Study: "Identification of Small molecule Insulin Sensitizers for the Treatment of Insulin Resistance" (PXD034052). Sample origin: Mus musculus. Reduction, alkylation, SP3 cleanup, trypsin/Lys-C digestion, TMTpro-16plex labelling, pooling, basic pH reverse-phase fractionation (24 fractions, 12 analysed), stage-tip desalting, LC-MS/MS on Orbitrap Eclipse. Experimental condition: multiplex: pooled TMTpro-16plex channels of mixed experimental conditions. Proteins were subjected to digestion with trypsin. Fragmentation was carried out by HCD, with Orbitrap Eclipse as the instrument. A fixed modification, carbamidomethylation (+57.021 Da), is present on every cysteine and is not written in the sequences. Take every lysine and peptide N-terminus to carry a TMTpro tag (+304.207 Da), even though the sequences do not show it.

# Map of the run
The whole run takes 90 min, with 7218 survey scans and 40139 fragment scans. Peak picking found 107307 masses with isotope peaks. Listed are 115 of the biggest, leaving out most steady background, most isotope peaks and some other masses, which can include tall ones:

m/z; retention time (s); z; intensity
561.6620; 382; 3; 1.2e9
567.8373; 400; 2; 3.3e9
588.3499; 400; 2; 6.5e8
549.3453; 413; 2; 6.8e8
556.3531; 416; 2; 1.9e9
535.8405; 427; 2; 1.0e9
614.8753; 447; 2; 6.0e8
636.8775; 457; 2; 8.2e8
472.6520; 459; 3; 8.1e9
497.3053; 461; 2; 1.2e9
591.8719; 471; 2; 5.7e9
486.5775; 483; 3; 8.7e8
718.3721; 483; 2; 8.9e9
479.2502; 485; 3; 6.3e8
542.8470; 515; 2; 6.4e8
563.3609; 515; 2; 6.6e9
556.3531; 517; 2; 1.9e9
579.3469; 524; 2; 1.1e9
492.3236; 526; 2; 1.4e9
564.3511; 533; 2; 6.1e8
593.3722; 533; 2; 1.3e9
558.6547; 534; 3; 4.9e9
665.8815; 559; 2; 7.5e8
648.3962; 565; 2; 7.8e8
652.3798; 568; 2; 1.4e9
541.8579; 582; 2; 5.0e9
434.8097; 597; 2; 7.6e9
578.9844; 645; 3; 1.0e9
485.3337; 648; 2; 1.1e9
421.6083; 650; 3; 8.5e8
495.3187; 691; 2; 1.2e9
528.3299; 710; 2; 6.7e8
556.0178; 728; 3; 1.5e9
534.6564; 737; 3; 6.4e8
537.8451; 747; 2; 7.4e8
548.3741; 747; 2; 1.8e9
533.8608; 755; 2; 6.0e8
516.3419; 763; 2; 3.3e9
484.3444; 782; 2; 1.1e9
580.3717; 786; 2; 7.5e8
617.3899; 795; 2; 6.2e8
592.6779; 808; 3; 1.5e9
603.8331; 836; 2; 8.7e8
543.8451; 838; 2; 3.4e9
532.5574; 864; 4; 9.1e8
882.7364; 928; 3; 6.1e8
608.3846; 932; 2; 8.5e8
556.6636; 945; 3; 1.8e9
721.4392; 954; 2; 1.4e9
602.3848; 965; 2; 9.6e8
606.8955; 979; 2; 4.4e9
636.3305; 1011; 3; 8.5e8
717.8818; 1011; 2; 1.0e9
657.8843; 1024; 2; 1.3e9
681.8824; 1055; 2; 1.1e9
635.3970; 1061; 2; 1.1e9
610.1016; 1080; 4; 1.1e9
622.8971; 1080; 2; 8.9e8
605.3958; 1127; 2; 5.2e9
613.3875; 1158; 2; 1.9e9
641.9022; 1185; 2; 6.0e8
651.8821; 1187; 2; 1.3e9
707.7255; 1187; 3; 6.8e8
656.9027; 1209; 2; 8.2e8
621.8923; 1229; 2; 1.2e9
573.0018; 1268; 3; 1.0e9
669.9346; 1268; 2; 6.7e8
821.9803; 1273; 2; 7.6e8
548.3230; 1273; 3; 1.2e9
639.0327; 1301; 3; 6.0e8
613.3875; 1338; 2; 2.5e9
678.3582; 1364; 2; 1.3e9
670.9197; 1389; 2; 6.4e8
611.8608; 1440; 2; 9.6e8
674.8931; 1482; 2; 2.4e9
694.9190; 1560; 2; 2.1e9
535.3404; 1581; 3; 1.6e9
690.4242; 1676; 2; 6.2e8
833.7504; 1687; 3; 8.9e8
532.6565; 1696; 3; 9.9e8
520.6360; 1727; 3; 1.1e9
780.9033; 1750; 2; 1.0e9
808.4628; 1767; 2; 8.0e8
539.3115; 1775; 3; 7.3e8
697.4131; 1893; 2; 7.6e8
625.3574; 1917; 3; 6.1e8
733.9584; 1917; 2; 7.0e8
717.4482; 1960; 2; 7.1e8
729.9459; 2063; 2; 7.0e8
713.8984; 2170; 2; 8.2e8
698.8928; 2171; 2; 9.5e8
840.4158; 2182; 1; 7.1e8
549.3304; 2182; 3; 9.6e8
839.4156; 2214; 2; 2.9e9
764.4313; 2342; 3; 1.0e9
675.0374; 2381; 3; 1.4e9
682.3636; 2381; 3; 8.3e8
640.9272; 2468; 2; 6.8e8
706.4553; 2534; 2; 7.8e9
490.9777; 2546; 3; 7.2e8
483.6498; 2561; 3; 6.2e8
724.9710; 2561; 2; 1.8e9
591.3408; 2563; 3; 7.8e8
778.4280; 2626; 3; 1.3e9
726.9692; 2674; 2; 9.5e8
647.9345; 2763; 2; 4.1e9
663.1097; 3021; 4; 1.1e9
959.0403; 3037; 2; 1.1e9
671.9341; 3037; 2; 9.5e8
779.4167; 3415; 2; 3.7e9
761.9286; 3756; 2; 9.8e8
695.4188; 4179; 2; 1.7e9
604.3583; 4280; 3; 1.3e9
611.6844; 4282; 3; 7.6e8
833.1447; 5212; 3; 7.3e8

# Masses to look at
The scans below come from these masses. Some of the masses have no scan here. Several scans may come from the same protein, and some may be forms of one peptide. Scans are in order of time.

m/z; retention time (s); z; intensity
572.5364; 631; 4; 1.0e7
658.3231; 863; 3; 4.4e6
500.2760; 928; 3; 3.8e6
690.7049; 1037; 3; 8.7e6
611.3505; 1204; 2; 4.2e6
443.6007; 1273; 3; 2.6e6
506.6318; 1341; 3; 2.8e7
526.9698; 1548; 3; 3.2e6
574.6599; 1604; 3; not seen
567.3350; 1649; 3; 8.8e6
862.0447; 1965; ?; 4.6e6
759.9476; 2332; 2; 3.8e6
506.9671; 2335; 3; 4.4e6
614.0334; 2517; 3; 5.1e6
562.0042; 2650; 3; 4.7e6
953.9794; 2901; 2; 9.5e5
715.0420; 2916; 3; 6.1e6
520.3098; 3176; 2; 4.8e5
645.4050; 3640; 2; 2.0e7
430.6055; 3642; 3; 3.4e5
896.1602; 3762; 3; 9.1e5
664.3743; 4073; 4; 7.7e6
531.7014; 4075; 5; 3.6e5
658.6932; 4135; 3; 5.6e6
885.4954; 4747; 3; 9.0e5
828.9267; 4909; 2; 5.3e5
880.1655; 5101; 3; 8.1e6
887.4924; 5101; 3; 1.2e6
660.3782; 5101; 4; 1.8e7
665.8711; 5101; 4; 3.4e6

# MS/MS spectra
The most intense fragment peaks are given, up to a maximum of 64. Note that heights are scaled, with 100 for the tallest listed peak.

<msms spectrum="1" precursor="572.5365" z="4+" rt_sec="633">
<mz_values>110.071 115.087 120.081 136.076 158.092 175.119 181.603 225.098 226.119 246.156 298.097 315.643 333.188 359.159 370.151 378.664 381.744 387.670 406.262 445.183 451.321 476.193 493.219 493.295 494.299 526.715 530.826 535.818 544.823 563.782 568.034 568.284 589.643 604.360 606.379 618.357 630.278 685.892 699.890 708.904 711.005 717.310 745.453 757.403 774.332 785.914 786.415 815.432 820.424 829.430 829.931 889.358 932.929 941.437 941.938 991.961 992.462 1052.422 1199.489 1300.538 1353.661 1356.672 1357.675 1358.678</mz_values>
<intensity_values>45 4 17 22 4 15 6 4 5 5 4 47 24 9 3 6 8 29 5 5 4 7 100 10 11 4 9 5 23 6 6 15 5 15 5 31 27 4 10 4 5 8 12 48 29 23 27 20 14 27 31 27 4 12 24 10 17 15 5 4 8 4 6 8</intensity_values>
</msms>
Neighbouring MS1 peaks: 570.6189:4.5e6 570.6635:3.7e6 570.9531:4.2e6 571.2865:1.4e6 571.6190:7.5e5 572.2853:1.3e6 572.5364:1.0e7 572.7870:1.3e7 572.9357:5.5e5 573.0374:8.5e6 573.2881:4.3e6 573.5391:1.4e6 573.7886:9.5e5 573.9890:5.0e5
Candidate sequences:
1. TSLRPQTFYDGSHCSAR, 0.99
Peak assignments:
110.07	imm. H
120.08	imm. F
136.08	imm. Y
158.09	y1-NH3
175.12	y1
225.10	int. SH
226.12	int. PQ
246.16	y2
298.10	int. HC
315.64	y5++
333.19	y3
359.16	y6++
378.66	y7-H2O++
381.74	b4++
387.67	y7++
406.26	b1
445.18	y8++
476.19	y4-NH3
493.22	y4
493.30	b2
494.30	b6++
526.72	y9++
535.82	b7-H2O++
544.82	b7++
568.03	parent-H2O++++
568.28	parent-NH3++++
606.38	b3
618.36	b8++
630.28	y5
699.89	b9++
717.31	y6
745.45	b4-NH3
757.40	b10++
774.33	y7
785.91	b11++
786.42	b11++ isotope
820.42	b12-H2O++
829.43	b12++
829.93	b12++ isotope
889.36	y8
932.93	y16-NH3++
941.44	y16++
941.94	y16++ isotope
1052.42	y9
1199.49	y10
1300.54	y11

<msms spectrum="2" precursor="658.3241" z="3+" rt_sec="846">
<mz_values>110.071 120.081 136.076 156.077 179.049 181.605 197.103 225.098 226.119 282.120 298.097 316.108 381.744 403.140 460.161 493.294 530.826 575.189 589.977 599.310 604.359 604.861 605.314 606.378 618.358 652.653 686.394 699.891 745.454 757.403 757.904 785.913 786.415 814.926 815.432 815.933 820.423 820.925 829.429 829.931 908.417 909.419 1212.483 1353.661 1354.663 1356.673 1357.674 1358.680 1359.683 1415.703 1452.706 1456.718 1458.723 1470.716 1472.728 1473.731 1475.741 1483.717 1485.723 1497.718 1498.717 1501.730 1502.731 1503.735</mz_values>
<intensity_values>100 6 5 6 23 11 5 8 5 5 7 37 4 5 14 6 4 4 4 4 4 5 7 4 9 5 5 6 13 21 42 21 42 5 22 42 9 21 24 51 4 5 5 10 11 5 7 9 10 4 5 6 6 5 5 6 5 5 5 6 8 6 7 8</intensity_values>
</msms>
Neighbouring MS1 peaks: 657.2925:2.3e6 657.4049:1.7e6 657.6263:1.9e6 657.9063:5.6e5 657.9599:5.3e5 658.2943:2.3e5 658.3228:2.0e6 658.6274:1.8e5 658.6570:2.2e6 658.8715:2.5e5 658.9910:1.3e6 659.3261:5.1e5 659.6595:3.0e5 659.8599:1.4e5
Compared with scan 1, this peptide measures about 314.17 Da lighter. Shared peaks include scan 1's b2, b3, b4++, b8++, b9++, b10++, b11++ and b12++. Moved by the same mass: that scan's y4 to 179.05 (y1 here), y5 to 316.11 (y2 here), y6 to 403.14 (y3 here), y7 to 460.16 (y4 here), y8 to 575.19 (y5 here).
Candidate sequences:
1. TSLRPQTFYDGSHC, 0.99
Peak assignments:
110.07	imm. H
120.08	imm. F
136.08	imm. Y
179.05	y1
197.10	int. SH-CO
225.10	int. SH
226.12	int. PQ
282.12	int. GSH
298.10	y2-H2O
316.11	y2
381.74	b4++
403.14	y3
460.16	y4
493.29	b2
575.19	y5
606.38	b3
618.36	b8++
652.65	parent-NH3+++
699.89	b9++
745.45	b4-NH3
757.40	b10++
785.91	b11++
820.42	b12-H2O++
829.43	b12++

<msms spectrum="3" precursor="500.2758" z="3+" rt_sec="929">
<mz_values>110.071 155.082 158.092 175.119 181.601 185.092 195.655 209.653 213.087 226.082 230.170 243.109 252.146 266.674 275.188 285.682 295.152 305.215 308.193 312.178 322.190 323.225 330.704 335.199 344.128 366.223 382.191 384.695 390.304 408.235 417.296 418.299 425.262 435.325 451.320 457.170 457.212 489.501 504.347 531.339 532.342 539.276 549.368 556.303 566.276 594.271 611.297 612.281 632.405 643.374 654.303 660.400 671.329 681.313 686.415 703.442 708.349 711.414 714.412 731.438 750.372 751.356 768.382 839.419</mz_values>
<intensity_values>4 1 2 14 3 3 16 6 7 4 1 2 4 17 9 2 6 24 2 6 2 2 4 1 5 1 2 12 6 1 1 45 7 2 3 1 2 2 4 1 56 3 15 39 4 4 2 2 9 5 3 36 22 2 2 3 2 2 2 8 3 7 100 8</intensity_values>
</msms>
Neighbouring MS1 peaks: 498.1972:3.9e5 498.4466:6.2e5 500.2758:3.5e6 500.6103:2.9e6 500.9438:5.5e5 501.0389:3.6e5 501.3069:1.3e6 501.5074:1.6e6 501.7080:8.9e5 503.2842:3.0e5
Candidate sequences:
1. LNQAPDMLHR, 0.99
Peak assignments:
110.07	imm. H
158.09	y1-NH3
175.12	y1
185.09	int. PD-CO
213.09	int. PD
243.11	int. NQ
295.15	y2-NH3
305.22	whole tag
312.18	y2
344.13	int. PDM
382.19	int. MLH
384.70	y6++
390.30	a1
408.24	y3-NH3
418.30	b1
425.26	y3
457.21	int. PDML
504.35	a2
532.34	b2
539.28	y4-NH3
556.30	y4
594.27	int. PDMLH
632.41	a3
643.37	b3-NH3
654.30	y5-NH3
660.40	b3
671.33	y5
703.44	a4
714.41	b4-NH3
731.44	b4
750.37	y6-H2O
751.36	y6-NH3
768.38	y6
839.42	y7

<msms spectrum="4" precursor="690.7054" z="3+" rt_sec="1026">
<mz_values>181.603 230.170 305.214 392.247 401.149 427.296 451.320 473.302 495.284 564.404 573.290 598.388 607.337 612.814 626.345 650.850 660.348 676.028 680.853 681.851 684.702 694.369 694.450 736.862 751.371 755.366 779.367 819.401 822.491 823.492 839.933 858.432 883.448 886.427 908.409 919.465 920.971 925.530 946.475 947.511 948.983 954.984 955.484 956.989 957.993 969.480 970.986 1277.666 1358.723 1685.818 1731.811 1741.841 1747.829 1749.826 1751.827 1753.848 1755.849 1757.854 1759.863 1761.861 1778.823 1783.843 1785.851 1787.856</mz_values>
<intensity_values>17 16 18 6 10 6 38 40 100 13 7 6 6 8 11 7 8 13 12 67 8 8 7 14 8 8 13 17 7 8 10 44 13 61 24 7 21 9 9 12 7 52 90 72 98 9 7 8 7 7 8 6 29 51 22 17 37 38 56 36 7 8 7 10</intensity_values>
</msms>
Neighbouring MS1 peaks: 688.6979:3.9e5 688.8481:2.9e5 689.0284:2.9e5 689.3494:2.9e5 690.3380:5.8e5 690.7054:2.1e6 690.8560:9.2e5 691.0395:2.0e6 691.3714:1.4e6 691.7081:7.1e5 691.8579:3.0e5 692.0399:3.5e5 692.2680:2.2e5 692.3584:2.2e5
Candidate sequences:
1. SSGASVTTQPTEFK + a sodium ion in place of a proton (+21.982 Da) (site open), 0.40
Peak assignments:
305.21	whole tag
392.25	b1
451.32	y1
598.39	y2
607.34	b4
684.70	parent-H2O+++
694.37	b5
839.93	y13++
947.51	y5
1277.67	y8
1358.72	y9-H2O

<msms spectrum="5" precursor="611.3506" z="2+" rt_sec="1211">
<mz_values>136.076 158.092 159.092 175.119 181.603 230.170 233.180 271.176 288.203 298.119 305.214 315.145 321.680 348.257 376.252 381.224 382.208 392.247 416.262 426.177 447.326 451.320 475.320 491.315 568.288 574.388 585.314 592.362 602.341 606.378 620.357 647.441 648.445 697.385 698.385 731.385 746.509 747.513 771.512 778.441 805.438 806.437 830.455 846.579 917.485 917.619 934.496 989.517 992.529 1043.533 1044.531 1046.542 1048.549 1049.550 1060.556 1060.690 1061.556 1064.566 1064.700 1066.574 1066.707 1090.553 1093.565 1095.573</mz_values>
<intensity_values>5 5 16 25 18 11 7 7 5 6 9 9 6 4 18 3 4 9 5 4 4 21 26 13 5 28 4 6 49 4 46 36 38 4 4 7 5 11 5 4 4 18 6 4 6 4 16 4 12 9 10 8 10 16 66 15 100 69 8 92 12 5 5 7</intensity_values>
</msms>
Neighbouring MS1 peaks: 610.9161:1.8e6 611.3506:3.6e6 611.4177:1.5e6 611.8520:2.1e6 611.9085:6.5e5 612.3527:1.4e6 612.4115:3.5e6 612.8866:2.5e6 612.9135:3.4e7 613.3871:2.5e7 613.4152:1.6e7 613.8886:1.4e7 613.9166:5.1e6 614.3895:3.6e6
Candidate sequences:
1. SVEWQIR, 0.99
Peak assignments:
158.09	y1-NH3
159.09	imm. W
175.12	y1
271.18	y2-NH3
288.20	y2
305.21	whole tag
392.25	b1
416.26	y3
491.32	b2
585.31	y4-NH3
592.36	a3
602.34	y4
620.36	b3
731.39	y5
778.44	a4
806.44	b4
830.46	y6
934.50	b5

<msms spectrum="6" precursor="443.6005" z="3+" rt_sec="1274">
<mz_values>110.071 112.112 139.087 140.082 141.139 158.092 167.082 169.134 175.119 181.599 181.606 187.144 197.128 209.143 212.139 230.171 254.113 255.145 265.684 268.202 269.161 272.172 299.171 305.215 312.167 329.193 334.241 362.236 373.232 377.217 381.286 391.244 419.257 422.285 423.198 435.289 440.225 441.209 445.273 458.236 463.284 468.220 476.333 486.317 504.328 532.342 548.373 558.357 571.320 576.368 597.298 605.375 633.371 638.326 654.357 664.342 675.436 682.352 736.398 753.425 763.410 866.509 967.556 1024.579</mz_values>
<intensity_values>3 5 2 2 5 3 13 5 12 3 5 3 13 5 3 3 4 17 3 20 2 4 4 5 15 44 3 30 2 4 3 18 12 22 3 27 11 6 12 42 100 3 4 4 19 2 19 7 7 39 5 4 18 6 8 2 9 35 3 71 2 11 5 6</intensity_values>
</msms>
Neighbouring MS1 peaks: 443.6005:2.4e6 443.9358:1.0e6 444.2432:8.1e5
Candidate sequences:
1. GTIVT[-18.0106]IEGPR, 0.90
Peak assignments:
158.09	y1-NH3
169.13	int. T[-18.0106]I-CO
175.12	y1
197.13	int. T[-18.0106]I
255.15	y2-NH3
272.17	y2
305.22	whole tag
312.17	y3-NH3
329.19	y3
334.24	a1
362.24	b1
377.22	y7++
435.29	a2
440.23	y4-H2O
441.21	y4-NH3
445.27	b2-H2O
458.24	y4
463.28	b2
548.37	a3
558.36	b3-H2O
571.32	y5
576.37	b3
654.36	y6
675.44	b4
736.40	y7-NH3
753.43	y7
866.51	y8
967.56	y9

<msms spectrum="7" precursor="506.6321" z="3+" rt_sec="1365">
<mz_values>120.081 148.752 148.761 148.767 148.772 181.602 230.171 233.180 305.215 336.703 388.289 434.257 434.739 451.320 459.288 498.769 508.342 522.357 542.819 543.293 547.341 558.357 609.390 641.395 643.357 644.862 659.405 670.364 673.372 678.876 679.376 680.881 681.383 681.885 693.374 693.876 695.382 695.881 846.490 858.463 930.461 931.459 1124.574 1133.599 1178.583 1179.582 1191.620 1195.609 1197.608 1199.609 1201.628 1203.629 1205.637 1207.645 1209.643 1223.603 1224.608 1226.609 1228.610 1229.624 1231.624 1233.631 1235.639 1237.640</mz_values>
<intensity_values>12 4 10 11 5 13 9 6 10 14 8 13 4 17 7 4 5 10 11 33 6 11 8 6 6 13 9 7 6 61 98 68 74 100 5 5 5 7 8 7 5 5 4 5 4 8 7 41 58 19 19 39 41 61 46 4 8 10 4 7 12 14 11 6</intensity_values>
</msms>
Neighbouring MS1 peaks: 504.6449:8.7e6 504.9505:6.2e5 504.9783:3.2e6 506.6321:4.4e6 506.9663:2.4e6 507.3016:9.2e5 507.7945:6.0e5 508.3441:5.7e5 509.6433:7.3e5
Candidate sequences: unassigned

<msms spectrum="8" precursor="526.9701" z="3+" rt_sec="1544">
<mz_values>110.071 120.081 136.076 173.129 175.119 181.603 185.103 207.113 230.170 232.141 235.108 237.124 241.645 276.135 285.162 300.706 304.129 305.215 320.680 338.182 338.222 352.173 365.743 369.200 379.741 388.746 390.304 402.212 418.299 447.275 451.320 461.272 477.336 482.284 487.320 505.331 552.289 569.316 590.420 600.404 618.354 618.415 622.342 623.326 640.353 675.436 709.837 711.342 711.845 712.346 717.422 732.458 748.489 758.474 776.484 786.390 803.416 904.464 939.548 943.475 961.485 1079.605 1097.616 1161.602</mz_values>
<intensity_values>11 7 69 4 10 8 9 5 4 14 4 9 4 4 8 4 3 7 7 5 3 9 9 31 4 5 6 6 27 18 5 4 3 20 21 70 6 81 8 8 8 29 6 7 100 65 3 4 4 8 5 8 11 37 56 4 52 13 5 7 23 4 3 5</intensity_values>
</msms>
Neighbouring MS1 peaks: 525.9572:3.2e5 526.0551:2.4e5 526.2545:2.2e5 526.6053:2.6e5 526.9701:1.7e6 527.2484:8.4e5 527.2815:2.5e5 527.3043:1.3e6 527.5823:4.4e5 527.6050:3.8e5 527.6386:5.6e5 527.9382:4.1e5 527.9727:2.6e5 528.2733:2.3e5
Candidate sequences:
1. LSLGTYASLHGR, 0.99
Peak assignments:
110.07	imm. H
136.08	imm. Y
175.12	y1
185.10	y3++
207.11	int. YA-CO
232.14	y2
235.11	int. YA
241.65	y4++
285.16	y5++
305.22	whole tag
320.68	y6++
338.18	int. SLH
352.17	y3-NH3
369.20	y3
390.30	a1
402.21	y7++
418.30	b1
477.34	a2
482.28	y4
487.32	b2-H2O
505.33	b2
552.29	y5-NH3
569.32	y5
590.42	a3
600.40	b3-H2O
618.42	b3
622.34	y6-H2O
623.33	y6-NH3
640.35	y6
675.44	b4
748.49	a5
758.47	b5-H2O
776.48	b5
786.39	y7-NH3
803.42	y7
904.46	y8
939.55	b6
943.48	y9-H2O
961.49	y9
1079.61	b8-H2O
1097.62	b8
1161.60	y11

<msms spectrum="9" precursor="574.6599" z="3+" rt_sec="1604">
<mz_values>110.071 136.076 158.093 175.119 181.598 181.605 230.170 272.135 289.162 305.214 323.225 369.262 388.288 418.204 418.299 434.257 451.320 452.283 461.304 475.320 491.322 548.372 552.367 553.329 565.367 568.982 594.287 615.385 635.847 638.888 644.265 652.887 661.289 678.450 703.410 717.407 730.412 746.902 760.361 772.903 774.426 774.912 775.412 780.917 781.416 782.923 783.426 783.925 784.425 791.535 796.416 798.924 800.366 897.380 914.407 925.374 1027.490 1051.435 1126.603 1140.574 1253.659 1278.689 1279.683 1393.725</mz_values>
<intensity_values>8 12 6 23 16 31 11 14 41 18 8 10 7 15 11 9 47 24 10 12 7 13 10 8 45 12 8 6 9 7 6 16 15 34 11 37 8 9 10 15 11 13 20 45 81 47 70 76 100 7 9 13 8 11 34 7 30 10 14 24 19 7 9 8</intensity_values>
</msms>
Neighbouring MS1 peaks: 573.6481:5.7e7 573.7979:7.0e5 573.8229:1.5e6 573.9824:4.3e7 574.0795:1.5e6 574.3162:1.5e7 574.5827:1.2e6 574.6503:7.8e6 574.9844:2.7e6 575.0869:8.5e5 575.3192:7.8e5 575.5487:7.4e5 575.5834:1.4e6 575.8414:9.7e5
Candidate sequences:
1. FLLINRNEENR, 0.99
Peak assignments:
158.09	y1-NH3
175.12	y1
272.14	y2-NH3
289.16	y2
305.21	whole tag
418.20	y3
452.28	b1
565.37	b2
568.98	parent-NH3+++
635.85	y10++
644.27	y5-NH3
652.89	b8++
661.29	y5
678.45	b3
717.41	b9++
774.43	b10++
791.54	b4
800.37	y6-NH3
914.41	y7-NH3
1027.49	y8-NH3
1140.57	y9-NH3
1253.66	y10-NH3

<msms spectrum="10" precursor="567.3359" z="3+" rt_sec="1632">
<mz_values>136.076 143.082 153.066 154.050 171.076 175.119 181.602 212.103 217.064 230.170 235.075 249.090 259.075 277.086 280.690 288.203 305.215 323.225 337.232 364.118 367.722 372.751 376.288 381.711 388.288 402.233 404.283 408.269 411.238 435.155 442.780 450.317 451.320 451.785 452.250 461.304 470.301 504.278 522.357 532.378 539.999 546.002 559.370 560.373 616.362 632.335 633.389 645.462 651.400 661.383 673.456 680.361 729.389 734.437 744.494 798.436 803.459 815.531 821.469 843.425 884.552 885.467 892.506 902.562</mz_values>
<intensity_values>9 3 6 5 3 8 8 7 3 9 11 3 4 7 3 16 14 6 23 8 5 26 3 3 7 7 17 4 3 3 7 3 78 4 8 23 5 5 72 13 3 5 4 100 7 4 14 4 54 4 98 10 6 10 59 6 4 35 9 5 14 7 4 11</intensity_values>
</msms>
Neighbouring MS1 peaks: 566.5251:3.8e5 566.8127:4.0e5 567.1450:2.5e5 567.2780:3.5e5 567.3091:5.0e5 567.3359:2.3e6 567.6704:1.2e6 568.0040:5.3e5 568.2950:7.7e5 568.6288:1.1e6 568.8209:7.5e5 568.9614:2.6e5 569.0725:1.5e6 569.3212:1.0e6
Candidate sequences:
1. VGVLAASM[+15.9949]EAK, 0.99
Peak assignments:
143.08	int. AA
217.06	int. SM[+15.9949]-H2O
235.08	int. SM[+15.9949]
249.09	int. M[+15.9949]E-CO
259.08	int. M[+15.9949]E-H2O
277.09	int. M[+15.9949]E
305.22	whole tag
364.12	int. SM[+15.9949]E
376.29	a1
404.28	b1
435.16	int. ASM[+15.9949]E
451.32	y1
461.30	b2
522.36	y2
532.38	a3
546.00	parent-CH4SO+++
560.37	b3
633.39	y3-H2O
645.46	a4
651.40	y3
673.46	b4
734.44	y4-CH4SO
744.49	b5
798.44	y4
815.53	b6
821.47	y5-CH4SO
884.55	b7-H2O
885.47	y5
892.51	y6-CH4SO
902.56	b7

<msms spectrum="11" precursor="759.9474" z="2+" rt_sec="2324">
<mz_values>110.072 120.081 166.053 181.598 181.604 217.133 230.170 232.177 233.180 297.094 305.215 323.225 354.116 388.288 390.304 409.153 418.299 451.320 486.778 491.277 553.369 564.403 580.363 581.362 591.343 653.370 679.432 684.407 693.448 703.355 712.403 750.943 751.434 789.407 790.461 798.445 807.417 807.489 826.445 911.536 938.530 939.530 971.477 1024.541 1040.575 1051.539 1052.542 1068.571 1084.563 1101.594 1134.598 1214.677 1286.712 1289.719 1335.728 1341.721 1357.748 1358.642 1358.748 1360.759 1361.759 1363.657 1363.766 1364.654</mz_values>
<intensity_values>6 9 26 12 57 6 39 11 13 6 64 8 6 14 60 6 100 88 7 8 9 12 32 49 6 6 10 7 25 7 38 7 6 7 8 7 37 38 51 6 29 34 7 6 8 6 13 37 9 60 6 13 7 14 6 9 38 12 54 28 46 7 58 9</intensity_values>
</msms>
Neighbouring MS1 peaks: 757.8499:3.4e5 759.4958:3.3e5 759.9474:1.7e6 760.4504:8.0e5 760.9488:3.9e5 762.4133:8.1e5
Candidate sequences:
1. IYMNLEK, 0.99
Peak assignments:
305.22	whole tag
390.30	a1
409.15	int. YMN
418.30	b1
451.32	y1
553.37	a2
580.36	y2
581.36	b2
684.41	a3
693.45	y3
712.40	b3
750.94	parent-H2O++
751.43	parent-NH3++
790.46	y4-NH3
807.49	y4
826.45	b4
911.54	a5
938.53	y5
939.53	b5
1040.58	a6
1051.54	b6-NH3
1068.57	b6
1084.56	y6-NH3
1101.59	y6

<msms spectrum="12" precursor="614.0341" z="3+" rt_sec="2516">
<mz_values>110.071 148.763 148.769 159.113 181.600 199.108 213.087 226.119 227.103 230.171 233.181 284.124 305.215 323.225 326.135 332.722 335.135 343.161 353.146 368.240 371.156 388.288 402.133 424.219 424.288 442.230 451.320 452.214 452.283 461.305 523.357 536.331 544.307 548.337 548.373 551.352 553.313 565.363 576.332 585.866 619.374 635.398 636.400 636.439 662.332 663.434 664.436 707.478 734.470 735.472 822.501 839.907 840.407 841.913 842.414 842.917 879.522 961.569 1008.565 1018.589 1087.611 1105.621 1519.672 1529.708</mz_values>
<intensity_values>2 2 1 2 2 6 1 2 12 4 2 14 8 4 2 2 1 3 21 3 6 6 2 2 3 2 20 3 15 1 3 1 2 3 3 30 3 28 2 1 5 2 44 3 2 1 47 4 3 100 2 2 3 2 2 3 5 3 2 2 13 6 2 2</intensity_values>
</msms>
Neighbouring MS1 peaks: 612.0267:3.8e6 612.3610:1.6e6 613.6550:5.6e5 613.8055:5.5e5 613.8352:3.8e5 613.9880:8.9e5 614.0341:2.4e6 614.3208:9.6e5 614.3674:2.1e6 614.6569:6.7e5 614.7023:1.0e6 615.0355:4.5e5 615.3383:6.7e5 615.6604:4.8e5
Candidate sequences:
1. FVLAPEGSVANK, 0.99
Peak assignments:
199.11	int. PE-CO
227.10	int. PE
284.12	int. PEG
305.22	whole tag
368.24	y4++
371.16	int. PEGS
424.29	a1
451.32	y1
452.28	b1
523.36	a2
544.31	y8-H2O++
548.34	y2-NH3
551.35	b2
553.31	y8++
565.36	y2
619.37	y3-NH3
636.40	y3
636.44	a3
664.44	b3
707.48	a4
735.47	b4
822.50	y5
879.52	y6
961.57	b6
1008.57	y7
1018.59	b7
1087.61	b8-H2O
1105.62	b8

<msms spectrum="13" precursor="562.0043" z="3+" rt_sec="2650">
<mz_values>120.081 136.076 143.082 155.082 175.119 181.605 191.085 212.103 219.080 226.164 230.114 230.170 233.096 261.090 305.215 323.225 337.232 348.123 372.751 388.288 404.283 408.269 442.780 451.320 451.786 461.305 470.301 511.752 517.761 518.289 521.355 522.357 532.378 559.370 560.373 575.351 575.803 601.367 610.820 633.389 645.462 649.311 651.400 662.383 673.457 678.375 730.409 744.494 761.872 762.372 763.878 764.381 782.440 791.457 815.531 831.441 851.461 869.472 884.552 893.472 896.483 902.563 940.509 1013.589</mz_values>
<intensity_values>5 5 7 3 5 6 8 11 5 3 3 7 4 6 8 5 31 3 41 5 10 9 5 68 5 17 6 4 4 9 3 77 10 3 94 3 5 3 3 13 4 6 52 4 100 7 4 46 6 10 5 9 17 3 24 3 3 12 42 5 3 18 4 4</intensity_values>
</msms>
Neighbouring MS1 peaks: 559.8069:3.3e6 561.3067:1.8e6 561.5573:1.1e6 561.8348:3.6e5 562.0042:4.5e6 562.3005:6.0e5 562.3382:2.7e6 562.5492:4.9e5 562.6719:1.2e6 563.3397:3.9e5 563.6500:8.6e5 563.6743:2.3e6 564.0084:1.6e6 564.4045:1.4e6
Compared with scan 10, the neutral mass is about 15.99 Da lighter. Recurring here: that scan's b3, b4, b5, b6, b7, y1, y2 and y3. Moved by the same mass: scan 10's y4 to 782.44, y5 to 869.47.
Candidate sequences:
1. VGVLAASMEAK, 0.99
Peak assignments:
143.08	int. AA
191.09	int. SM-CO
212.10	int. AAS-H2O
219.08	int. SM
226.16	y1++
230.11	int. AAS
233.10	int. ME-CO
261.09	int. ME
305.22	whole tag
348.12	int. SME
404.28	b1
451.32	y1
461.31	b2
522.36	y2
532.38	a3
560.37	b3
633.39	y3-H2O
645.46	a4
651.40	y3
673.46	b4
744.49	b5
782.44	y4
815.53	b6
851.46	y5-H2O
869.47	y5
884.55	b7-H2O
902.56	b7
940.51	y6

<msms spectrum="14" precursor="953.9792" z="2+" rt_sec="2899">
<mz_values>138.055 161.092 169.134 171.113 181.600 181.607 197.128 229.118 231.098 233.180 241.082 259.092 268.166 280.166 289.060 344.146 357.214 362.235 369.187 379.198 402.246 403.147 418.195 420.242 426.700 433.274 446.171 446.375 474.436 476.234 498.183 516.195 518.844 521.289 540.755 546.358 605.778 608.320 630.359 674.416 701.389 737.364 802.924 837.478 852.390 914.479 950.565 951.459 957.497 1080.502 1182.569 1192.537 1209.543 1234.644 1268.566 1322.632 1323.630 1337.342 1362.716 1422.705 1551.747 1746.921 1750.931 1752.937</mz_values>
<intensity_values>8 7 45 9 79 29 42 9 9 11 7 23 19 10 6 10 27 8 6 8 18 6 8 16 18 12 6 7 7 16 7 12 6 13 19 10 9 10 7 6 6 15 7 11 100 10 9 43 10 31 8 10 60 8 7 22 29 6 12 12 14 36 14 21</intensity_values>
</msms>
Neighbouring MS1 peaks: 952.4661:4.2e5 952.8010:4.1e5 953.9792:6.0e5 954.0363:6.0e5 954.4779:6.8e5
Candidate sequences:
1. DTSEDVEELVEPVAA, 0.99
Peak assignments:
161.09	y2
268.17	int. PVA
344.15	int. EDV
357.21	y4
420.24	b1
521.29	b2
608.32	b3
737.36	b4
852.39	b5
951.46	b6
1080.50	b7
1209.54	b8
1322.63	b9
1323.63	b9 isotope

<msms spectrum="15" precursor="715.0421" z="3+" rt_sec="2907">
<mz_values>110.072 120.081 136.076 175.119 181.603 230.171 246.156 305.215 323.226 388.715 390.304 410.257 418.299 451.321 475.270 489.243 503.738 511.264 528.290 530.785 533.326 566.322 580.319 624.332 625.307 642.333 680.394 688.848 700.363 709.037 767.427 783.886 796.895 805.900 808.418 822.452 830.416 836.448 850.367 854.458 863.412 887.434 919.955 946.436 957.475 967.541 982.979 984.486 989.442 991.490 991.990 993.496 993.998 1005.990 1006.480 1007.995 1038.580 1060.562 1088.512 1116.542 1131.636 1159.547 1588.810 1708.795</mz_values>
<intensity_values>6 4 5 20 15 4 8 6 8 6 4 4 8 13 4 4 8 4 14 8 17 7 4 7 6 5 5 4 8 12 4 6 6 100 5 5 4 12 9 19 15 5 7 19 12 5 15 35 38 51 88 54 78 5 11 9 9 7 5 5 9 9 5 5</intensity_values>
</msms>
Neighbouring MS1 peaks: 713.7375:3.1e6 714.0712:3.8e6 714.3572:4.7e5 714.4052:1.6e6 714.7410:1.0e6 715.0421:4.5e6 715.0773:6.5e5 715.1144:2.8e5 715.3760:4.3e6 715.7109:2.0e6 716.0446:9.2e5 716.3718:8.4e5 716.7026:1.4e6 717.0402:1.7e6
Candidate sequences: none found

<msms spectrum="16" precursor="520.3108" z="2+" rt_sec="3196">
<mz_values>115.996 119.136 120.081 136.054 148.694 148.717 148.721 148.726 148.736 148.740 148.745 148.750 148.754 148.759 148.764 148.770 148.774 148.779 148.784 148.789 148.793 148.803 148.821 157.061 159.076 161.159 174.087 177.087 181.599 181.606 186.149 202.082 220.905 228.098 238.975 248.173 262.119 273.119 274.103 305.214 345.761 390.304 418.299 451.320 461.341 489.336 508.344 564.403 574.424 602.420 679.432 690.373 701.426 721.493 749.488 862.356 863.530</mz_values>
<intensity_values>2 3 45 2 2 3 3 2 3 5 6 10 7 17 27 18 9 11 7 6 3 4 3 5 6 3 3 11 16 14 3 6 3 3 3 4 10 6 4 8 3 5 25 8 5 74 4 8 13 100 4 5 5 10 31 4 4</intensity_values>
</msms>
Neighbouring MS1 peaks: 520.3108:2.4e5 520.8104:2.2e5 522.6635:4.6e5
Candidate sequences:
1. LALFNSA, 0.95
Peak assignments:
120.08	imm. F
159.08	y2-H2O
174.09	int. NS-CO
177.09	y2
202.08	int. NS
262.12	int. FN
273.12	y3-H2O
274.10	y3-NH3
305.21	whole tag
390.30	a1
418.30	b1
461.34	a2
489.34	b2
574.42	a3
602.42	b3
721.49	a4
749.49	b4
863.53	b5

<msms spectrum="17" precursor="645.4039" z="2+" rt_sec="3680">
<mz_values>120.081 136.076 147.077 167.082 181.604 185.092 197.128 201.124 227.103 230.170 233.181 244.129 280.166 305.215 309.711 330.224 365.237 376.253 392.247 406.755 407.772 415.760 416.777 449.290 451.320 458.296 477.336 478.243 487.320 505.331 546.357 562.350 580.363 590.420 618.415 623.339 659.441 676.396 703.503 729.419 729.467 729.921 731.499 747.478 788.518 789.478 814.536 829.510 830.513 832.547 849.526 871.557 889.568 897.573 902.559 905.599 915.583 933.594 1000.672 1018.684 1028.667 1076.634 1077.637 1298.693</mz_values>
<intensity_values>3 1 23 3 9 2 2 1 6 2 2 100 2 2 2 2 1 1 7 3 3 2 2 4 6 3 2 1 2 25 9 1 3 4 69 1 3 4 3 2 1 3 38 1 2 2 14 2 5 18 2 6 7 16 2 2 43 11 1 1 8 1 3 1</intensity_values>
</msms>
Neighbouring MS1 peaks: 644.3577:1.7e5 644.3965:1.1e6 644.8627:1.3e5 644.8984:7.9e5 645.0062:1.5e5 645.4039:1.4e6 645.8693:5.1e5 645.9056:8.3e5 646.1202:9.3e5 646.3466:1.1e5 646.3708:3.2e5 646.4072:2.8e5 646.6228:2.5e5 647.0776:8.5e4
Candidate sequences:
1. SLLLTTIPQ, 0.99
Peak assignments:
147.08	y1
227.10	y2-NH3
244.13	y2
305.22	whole tag
392.25	b1
477.34	a2
487.32	b2-H2O
505.33	b2
590.42	a3
618.42	b3
703.50	a4
731.50	b4
814.54	b5-H2O
832.55	b5
905.60	a6
915.58	b6-H2O
933.59	b6
1028.67	b7-H2O

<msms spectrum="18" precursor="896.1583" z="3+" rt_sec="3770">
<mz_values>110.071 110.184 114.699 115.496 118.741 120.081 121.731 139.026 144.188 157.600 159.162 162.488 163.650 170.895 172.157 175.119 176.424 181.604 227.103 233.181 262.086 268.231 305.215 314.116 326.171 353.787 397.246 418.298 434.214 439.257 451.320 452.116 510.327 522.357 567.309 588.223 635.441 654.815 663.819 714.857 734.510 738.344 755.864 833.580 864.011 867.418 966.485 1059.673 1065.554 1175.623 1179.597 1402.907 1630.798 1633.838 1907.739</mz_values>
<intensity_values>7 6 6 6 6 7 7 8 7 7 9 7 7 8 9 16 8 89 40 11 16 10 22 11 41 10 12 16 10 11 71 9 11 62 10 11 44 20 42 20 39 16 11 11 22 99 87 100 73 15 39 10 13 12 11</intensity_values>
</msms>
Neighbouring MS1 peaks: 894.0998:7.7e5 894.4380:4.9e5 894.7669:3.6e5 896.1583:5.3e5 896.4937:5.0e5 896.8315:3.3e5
Candidate sequences:
1. TW[+31.9898]GADVVNM[+15.9949]TTVPEVVLAK, 0.85
Peak assignments:
227.10	int. PE
262.09	int. NM[+15.9949]
305.22	whole tag
326.17	int. VPE
451.32	y1
522.36	y2
635.44	y3
734.51	y4
833.58	y5
867.42	b5
966.49	b6
1059.67	y7
1065.55	b7
1179.60	b8

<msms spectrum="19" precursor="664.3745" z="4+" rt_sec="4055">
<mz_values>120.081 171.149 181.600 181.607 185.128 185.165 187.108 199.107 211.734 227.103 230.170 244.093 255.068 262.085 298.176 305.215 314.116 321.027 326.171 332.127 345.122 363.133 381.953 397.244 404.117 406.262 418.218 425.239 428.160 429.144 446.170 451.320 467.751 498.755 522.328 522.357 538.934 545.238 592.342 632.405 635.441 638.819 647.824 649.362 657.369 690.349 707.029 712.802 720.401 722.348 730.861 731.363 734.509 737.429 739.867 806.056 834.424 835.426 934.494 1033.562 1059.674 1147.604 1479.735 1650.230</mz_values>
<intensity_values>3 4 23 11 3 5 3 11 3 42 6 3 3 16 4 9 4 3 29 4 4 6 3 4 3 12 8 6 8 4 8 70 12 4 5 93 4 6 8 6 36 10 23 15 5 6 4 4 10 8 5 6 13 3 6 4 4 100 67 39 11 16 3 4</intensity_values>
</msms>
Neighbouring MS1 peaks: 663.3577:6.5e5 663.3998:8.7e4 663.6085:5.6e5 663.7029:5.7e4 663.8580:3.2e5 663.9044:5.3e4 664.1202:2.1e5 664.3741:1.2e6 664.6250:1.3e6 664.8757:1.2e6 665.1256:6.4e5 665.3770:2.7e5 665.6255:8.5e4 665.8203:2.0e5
Relative to scan 18, this peptide measures about 31.98 Da lighter. Recurring here: that scan's y1, y2, y3, y4 and y7. Moved by the same mass: that scan's b5 to 835.43, b6 to 934.49, b7 to 1033.56, b8 to 1147.60.
Candidate sequences:
1. TWGADVVNM[+15.9949]TTVPEVVLAK, 0.99
Peak assignments:
185.13	int. LA
199.11	int. PE-CO
227.10	int. PE
244.09	int. GAD
262.09	int. NM[+15.9949]
298.18	int. TVP
305.22	whole tag
326.17	int. VPE
345.12	int. NM[+15.9949]T-H2O
363.13	int. NM[+15.9949]T
406.26	b1
425.24	int. VPEV
451.32	y1
522.36	y2
592.34	b2
635.44	y3
649.36	b3
720.40	b4
734.51	y4
835.43	b5
934.49	b6
1033.56	b7
1059.67	y7
1147.60	b8

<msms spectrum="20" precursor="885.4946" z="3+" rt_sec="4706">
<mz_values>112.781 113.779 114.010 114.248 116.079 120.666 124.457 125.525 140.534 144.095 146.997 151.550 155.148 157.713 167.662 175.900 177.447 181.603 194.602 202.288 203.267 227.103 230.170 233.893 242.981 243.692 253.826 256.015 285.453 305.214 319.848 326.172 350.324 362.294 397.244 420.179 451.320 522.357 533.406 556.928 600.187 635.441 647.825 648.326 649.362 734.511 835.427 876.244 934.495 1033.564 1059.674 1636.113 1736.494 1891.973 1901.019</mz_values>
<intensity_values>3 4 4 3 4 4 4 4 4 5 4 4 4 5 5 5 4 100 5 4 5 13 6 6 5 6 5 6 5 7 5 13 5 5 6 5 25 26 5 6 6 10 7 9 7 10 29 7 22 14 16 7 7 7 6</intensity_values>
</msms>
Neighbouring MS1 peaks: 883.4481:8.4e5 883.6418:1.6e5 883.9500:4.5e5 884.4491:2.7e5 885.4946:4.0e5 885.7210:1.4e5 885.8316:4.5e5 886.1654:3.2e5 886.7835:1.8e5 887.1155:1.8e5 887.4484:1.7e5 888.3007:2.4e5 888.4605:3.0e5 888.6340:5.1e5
Same neutral mass as scan 19, at another charge, but 11 min later. Shared peaks include scan 19's b5, b6, b7, y1, y2, y3, y4 and y7.
Candidate sequences:
1. TWGADVVNM[+15.9949]TTVPEVVLAK, 0.99
Peak assignments:
305.21	whole tag
326.17	int. VPE
451.32	y1
522.36	y2
635.44	y3
649.36	b3
734.51	y4
835.43	b5
934.50	b6
1033.56	b7
1059.67	y7

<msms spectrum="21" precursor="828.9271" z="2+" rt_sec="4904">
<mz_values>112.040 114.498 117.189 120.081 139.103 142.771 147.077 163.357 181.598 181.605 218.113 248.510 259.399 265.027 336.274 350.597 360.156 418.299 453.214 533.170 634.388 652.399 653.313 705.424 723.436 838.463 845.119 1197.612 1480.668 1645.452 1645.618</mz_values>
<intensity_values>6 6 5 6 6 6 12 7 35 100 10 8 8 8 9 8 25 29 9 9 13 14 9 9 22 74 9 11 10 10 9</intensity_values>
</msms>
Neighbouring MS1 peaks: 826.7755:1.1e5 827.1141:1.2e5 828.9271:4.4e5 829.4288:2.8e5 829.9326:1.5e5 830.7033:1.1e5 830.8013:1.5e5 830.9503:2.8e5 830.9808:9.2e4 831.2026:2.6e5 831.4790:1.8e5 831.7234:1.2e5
Candidate sequences:
1. LFSADPFDLEAQ, 0.99
Peak assignments:
120.08	imm. F
147.08	y1
218.11	y2
360.16	int. DPF
418.30	b1
634.39	b3-H2O
652.40	b3
705.42	b4-H2O
723.44	b4
838.46	b5
1197.61	b8

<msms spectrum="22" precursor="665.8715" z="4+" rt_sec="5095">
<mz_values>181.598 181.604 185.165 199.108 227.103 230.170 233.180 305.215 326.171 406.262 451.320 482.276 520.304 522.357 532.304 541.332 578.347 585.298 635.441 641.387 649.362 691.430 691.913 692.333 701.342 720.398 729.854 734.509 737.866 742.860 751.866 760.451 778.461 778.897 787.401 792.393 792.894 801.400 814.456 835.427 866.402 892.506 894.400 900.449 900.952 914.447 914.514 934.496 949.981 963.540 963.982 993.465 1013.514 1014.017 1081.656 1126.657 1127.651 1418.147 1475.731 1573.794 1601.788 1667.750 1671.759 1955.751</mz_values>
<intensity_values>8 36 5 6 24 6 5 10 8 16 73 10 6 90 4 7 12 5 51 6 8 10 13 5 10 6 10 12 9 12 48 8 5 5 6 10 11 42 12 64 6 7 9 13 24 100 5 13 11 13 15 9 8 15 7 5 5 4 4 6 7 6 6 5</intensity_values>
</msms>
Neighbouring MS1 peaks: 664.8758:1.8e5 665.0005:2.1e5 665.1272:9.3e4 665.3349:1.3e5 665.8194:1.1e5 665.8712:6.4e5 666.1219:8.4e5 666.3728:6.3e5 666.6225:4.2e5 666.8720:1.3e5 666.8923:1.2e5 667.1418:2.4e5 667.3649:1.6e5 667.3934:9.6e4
Compared with scan 19, the neutral mass is about 5.99 Da heavier. The peaks in common include that scan's b3, b4, b5, b6, y1, y2, y3 and y4.
Candidate sequences:
1. TWGADVVNMTTVPEVVLAK with a sodium ion in place of a proton (+21.982 Da); the site is not settled, 0.90
Peak assignments:
305.22	whole tag
406.26	b1
451.32	y1
522.36	y2
541.33	y7++
635.44	y3
641.39	y9++
649.36	b3
691.91	y10++
720.40	b4
734.51	y4
814.46	y12++
835.43	b5
934.50	b6
1081.66	y7

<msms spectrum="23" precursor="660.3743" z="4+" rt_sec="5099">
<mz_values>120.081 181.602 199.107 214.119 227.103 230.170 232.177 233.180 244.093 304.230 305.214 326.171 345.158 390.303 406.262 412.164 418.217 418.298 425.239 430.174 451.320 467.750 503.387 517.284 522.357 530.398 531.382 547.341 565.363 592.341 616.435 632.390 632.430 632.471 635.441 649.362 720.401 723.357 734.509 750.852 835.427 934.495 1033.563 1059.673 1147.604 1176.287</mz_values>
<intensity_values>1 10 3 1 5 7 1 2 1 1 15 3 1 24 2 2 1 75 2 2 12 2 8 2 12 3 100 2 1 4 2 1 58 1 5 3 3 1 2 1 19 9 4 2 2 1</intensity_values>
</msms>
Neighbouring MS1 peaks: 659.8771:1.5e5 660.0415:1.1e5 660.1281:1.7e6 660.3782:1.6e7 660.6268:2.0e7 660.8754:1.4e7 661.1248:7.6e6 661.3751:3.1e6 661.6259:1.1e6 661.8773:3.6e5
Relative to scan 20, this peptide measures about 15.99 Da lighter. The peaks in common include scan 20's b5, b6, b7, y1, y2, y3, y4 and y7.
Candidate sequences:
1. TWGADVVNMTTVPEVVLAK, 0.99
Peak assignments:
305.21	whole tag
406.26	b1
451.32	y1
522.36	y2
592.34	b2
635.44	y3
649.36	b3
720.40	b4
734.51	y4
835.43	b5
934.50	b6
1033.56	b7
1059.67	y7
1147.60	b8

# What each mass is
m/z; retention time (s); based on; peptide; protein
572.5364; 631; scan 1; TSLRPQTFYDGSHCSAR; Mtap
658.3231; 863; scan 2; TSLRPQTFYDGSHC; Mtap
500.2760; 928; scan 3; LNQAPDMLHR; G3bp1
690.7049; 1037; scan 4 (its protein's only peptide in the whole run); SSGASVTTQPTEFK with a sodium ion in place of a proton (+21.982 Da) (unlocalised) (only a guess); Poldip3, if the peptide is right (rests on one peptide)
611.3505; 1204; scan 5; SVEWQIR; Asl
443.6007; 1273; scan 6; GTIVT[-18.0106]IEGPR; Mtap
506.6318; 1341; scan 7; not assigned; -
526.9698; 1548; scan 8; LSLGTYASLHGR; Lima1
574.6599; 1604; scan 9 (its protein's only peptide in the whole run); FLLINRNEENR; Slc2a1 (rests on one peptide)
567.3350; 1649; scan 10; VGVLAASM[+15.9949]EAK; Lima1
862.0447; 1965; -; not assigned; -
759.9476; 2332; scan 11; IYMNLEK; Psmd1
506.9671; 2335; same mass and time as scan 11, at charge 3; IYMNLEK; Psmd1
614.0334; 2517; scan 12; FVLAPEGSVANK; G3bp1
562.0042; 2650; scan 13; VGVLAASMEAK; Lima1
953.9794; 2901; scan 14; DTSEDVEELVEPVAA; Psmd1
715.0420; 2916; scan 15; not assigned; -
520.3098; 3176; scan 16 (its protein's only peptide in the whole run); LALFNSA; Tmtc3 (rests on one peptide)
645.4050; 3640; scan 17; SLLLTTIPQ; Mtap
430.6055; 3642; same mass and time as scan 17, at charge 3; SLLLTTIPQ; Mtap
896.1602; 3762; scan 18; TW[+31.9898]GADVVNM[+15.9949]TTVPEVVLAK; Mtap
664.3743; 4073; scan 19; TWGADVVNM[+15.9949]TTVPEVVLAK; Mtap
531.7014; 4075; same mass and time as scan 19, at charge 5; TWGADVVNM[+15.9949]TTVPEVVLAK; Mtap
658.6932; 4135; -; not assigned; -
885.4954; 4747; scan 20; TWGADVVNM[+15.9949]TTVPEVVLAK; Mtap
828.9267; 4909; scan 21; LFSADPFDLEAQ; Ddi2
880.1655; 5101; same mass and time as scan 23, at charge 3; TWGADVVNMTTVPEVVLAK; Mtap
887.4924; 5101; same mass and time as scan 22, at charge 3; TWGADVVNMTTVPEVVLAK with a sodium ion in place of a proton (+21.982 Da) (unlocalised); Mtap
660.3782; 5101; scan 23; TWGADVVNMTTVPEVVLAK; Mtap
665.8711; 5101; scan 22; TWGADVVNMTTVPEVVLAK with a sodium ion in place of a proton (+21.982 Da); the site is not settled; Mtap

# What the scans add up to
- Scans 1, 2, 6, 17, 18, 19, 20, 22 and 23: 5 peptides of S-methyl-5'-thioadenosine phosphorylase (Mtap, Q9CQ65). These scans cover residues 117-133, 167-176, 188-206 and 249-257 of its 283 residues.
- Scans 3 and 12: 2 peptides of Ras GTPase-activating protein-binding protein 1 (G3bp1, P97855). These scans cover residues 23-32 and 112-123 of its 465 residues.
- Scans 8, 10 and 13: 2 peptides of LIM domain and actin-binding protein 1 (Lima1, Q9ERG0). These scans cover residues 422-433 and 499-509 of its 753 residues.
- Scans 11 and 14: 2 peptides of 26S proteasome non-ATPase regulatory subunit 1 (Psmd1, Q3TXS7). These scans cover residues 204-210 and 916-930 of its 953 residues.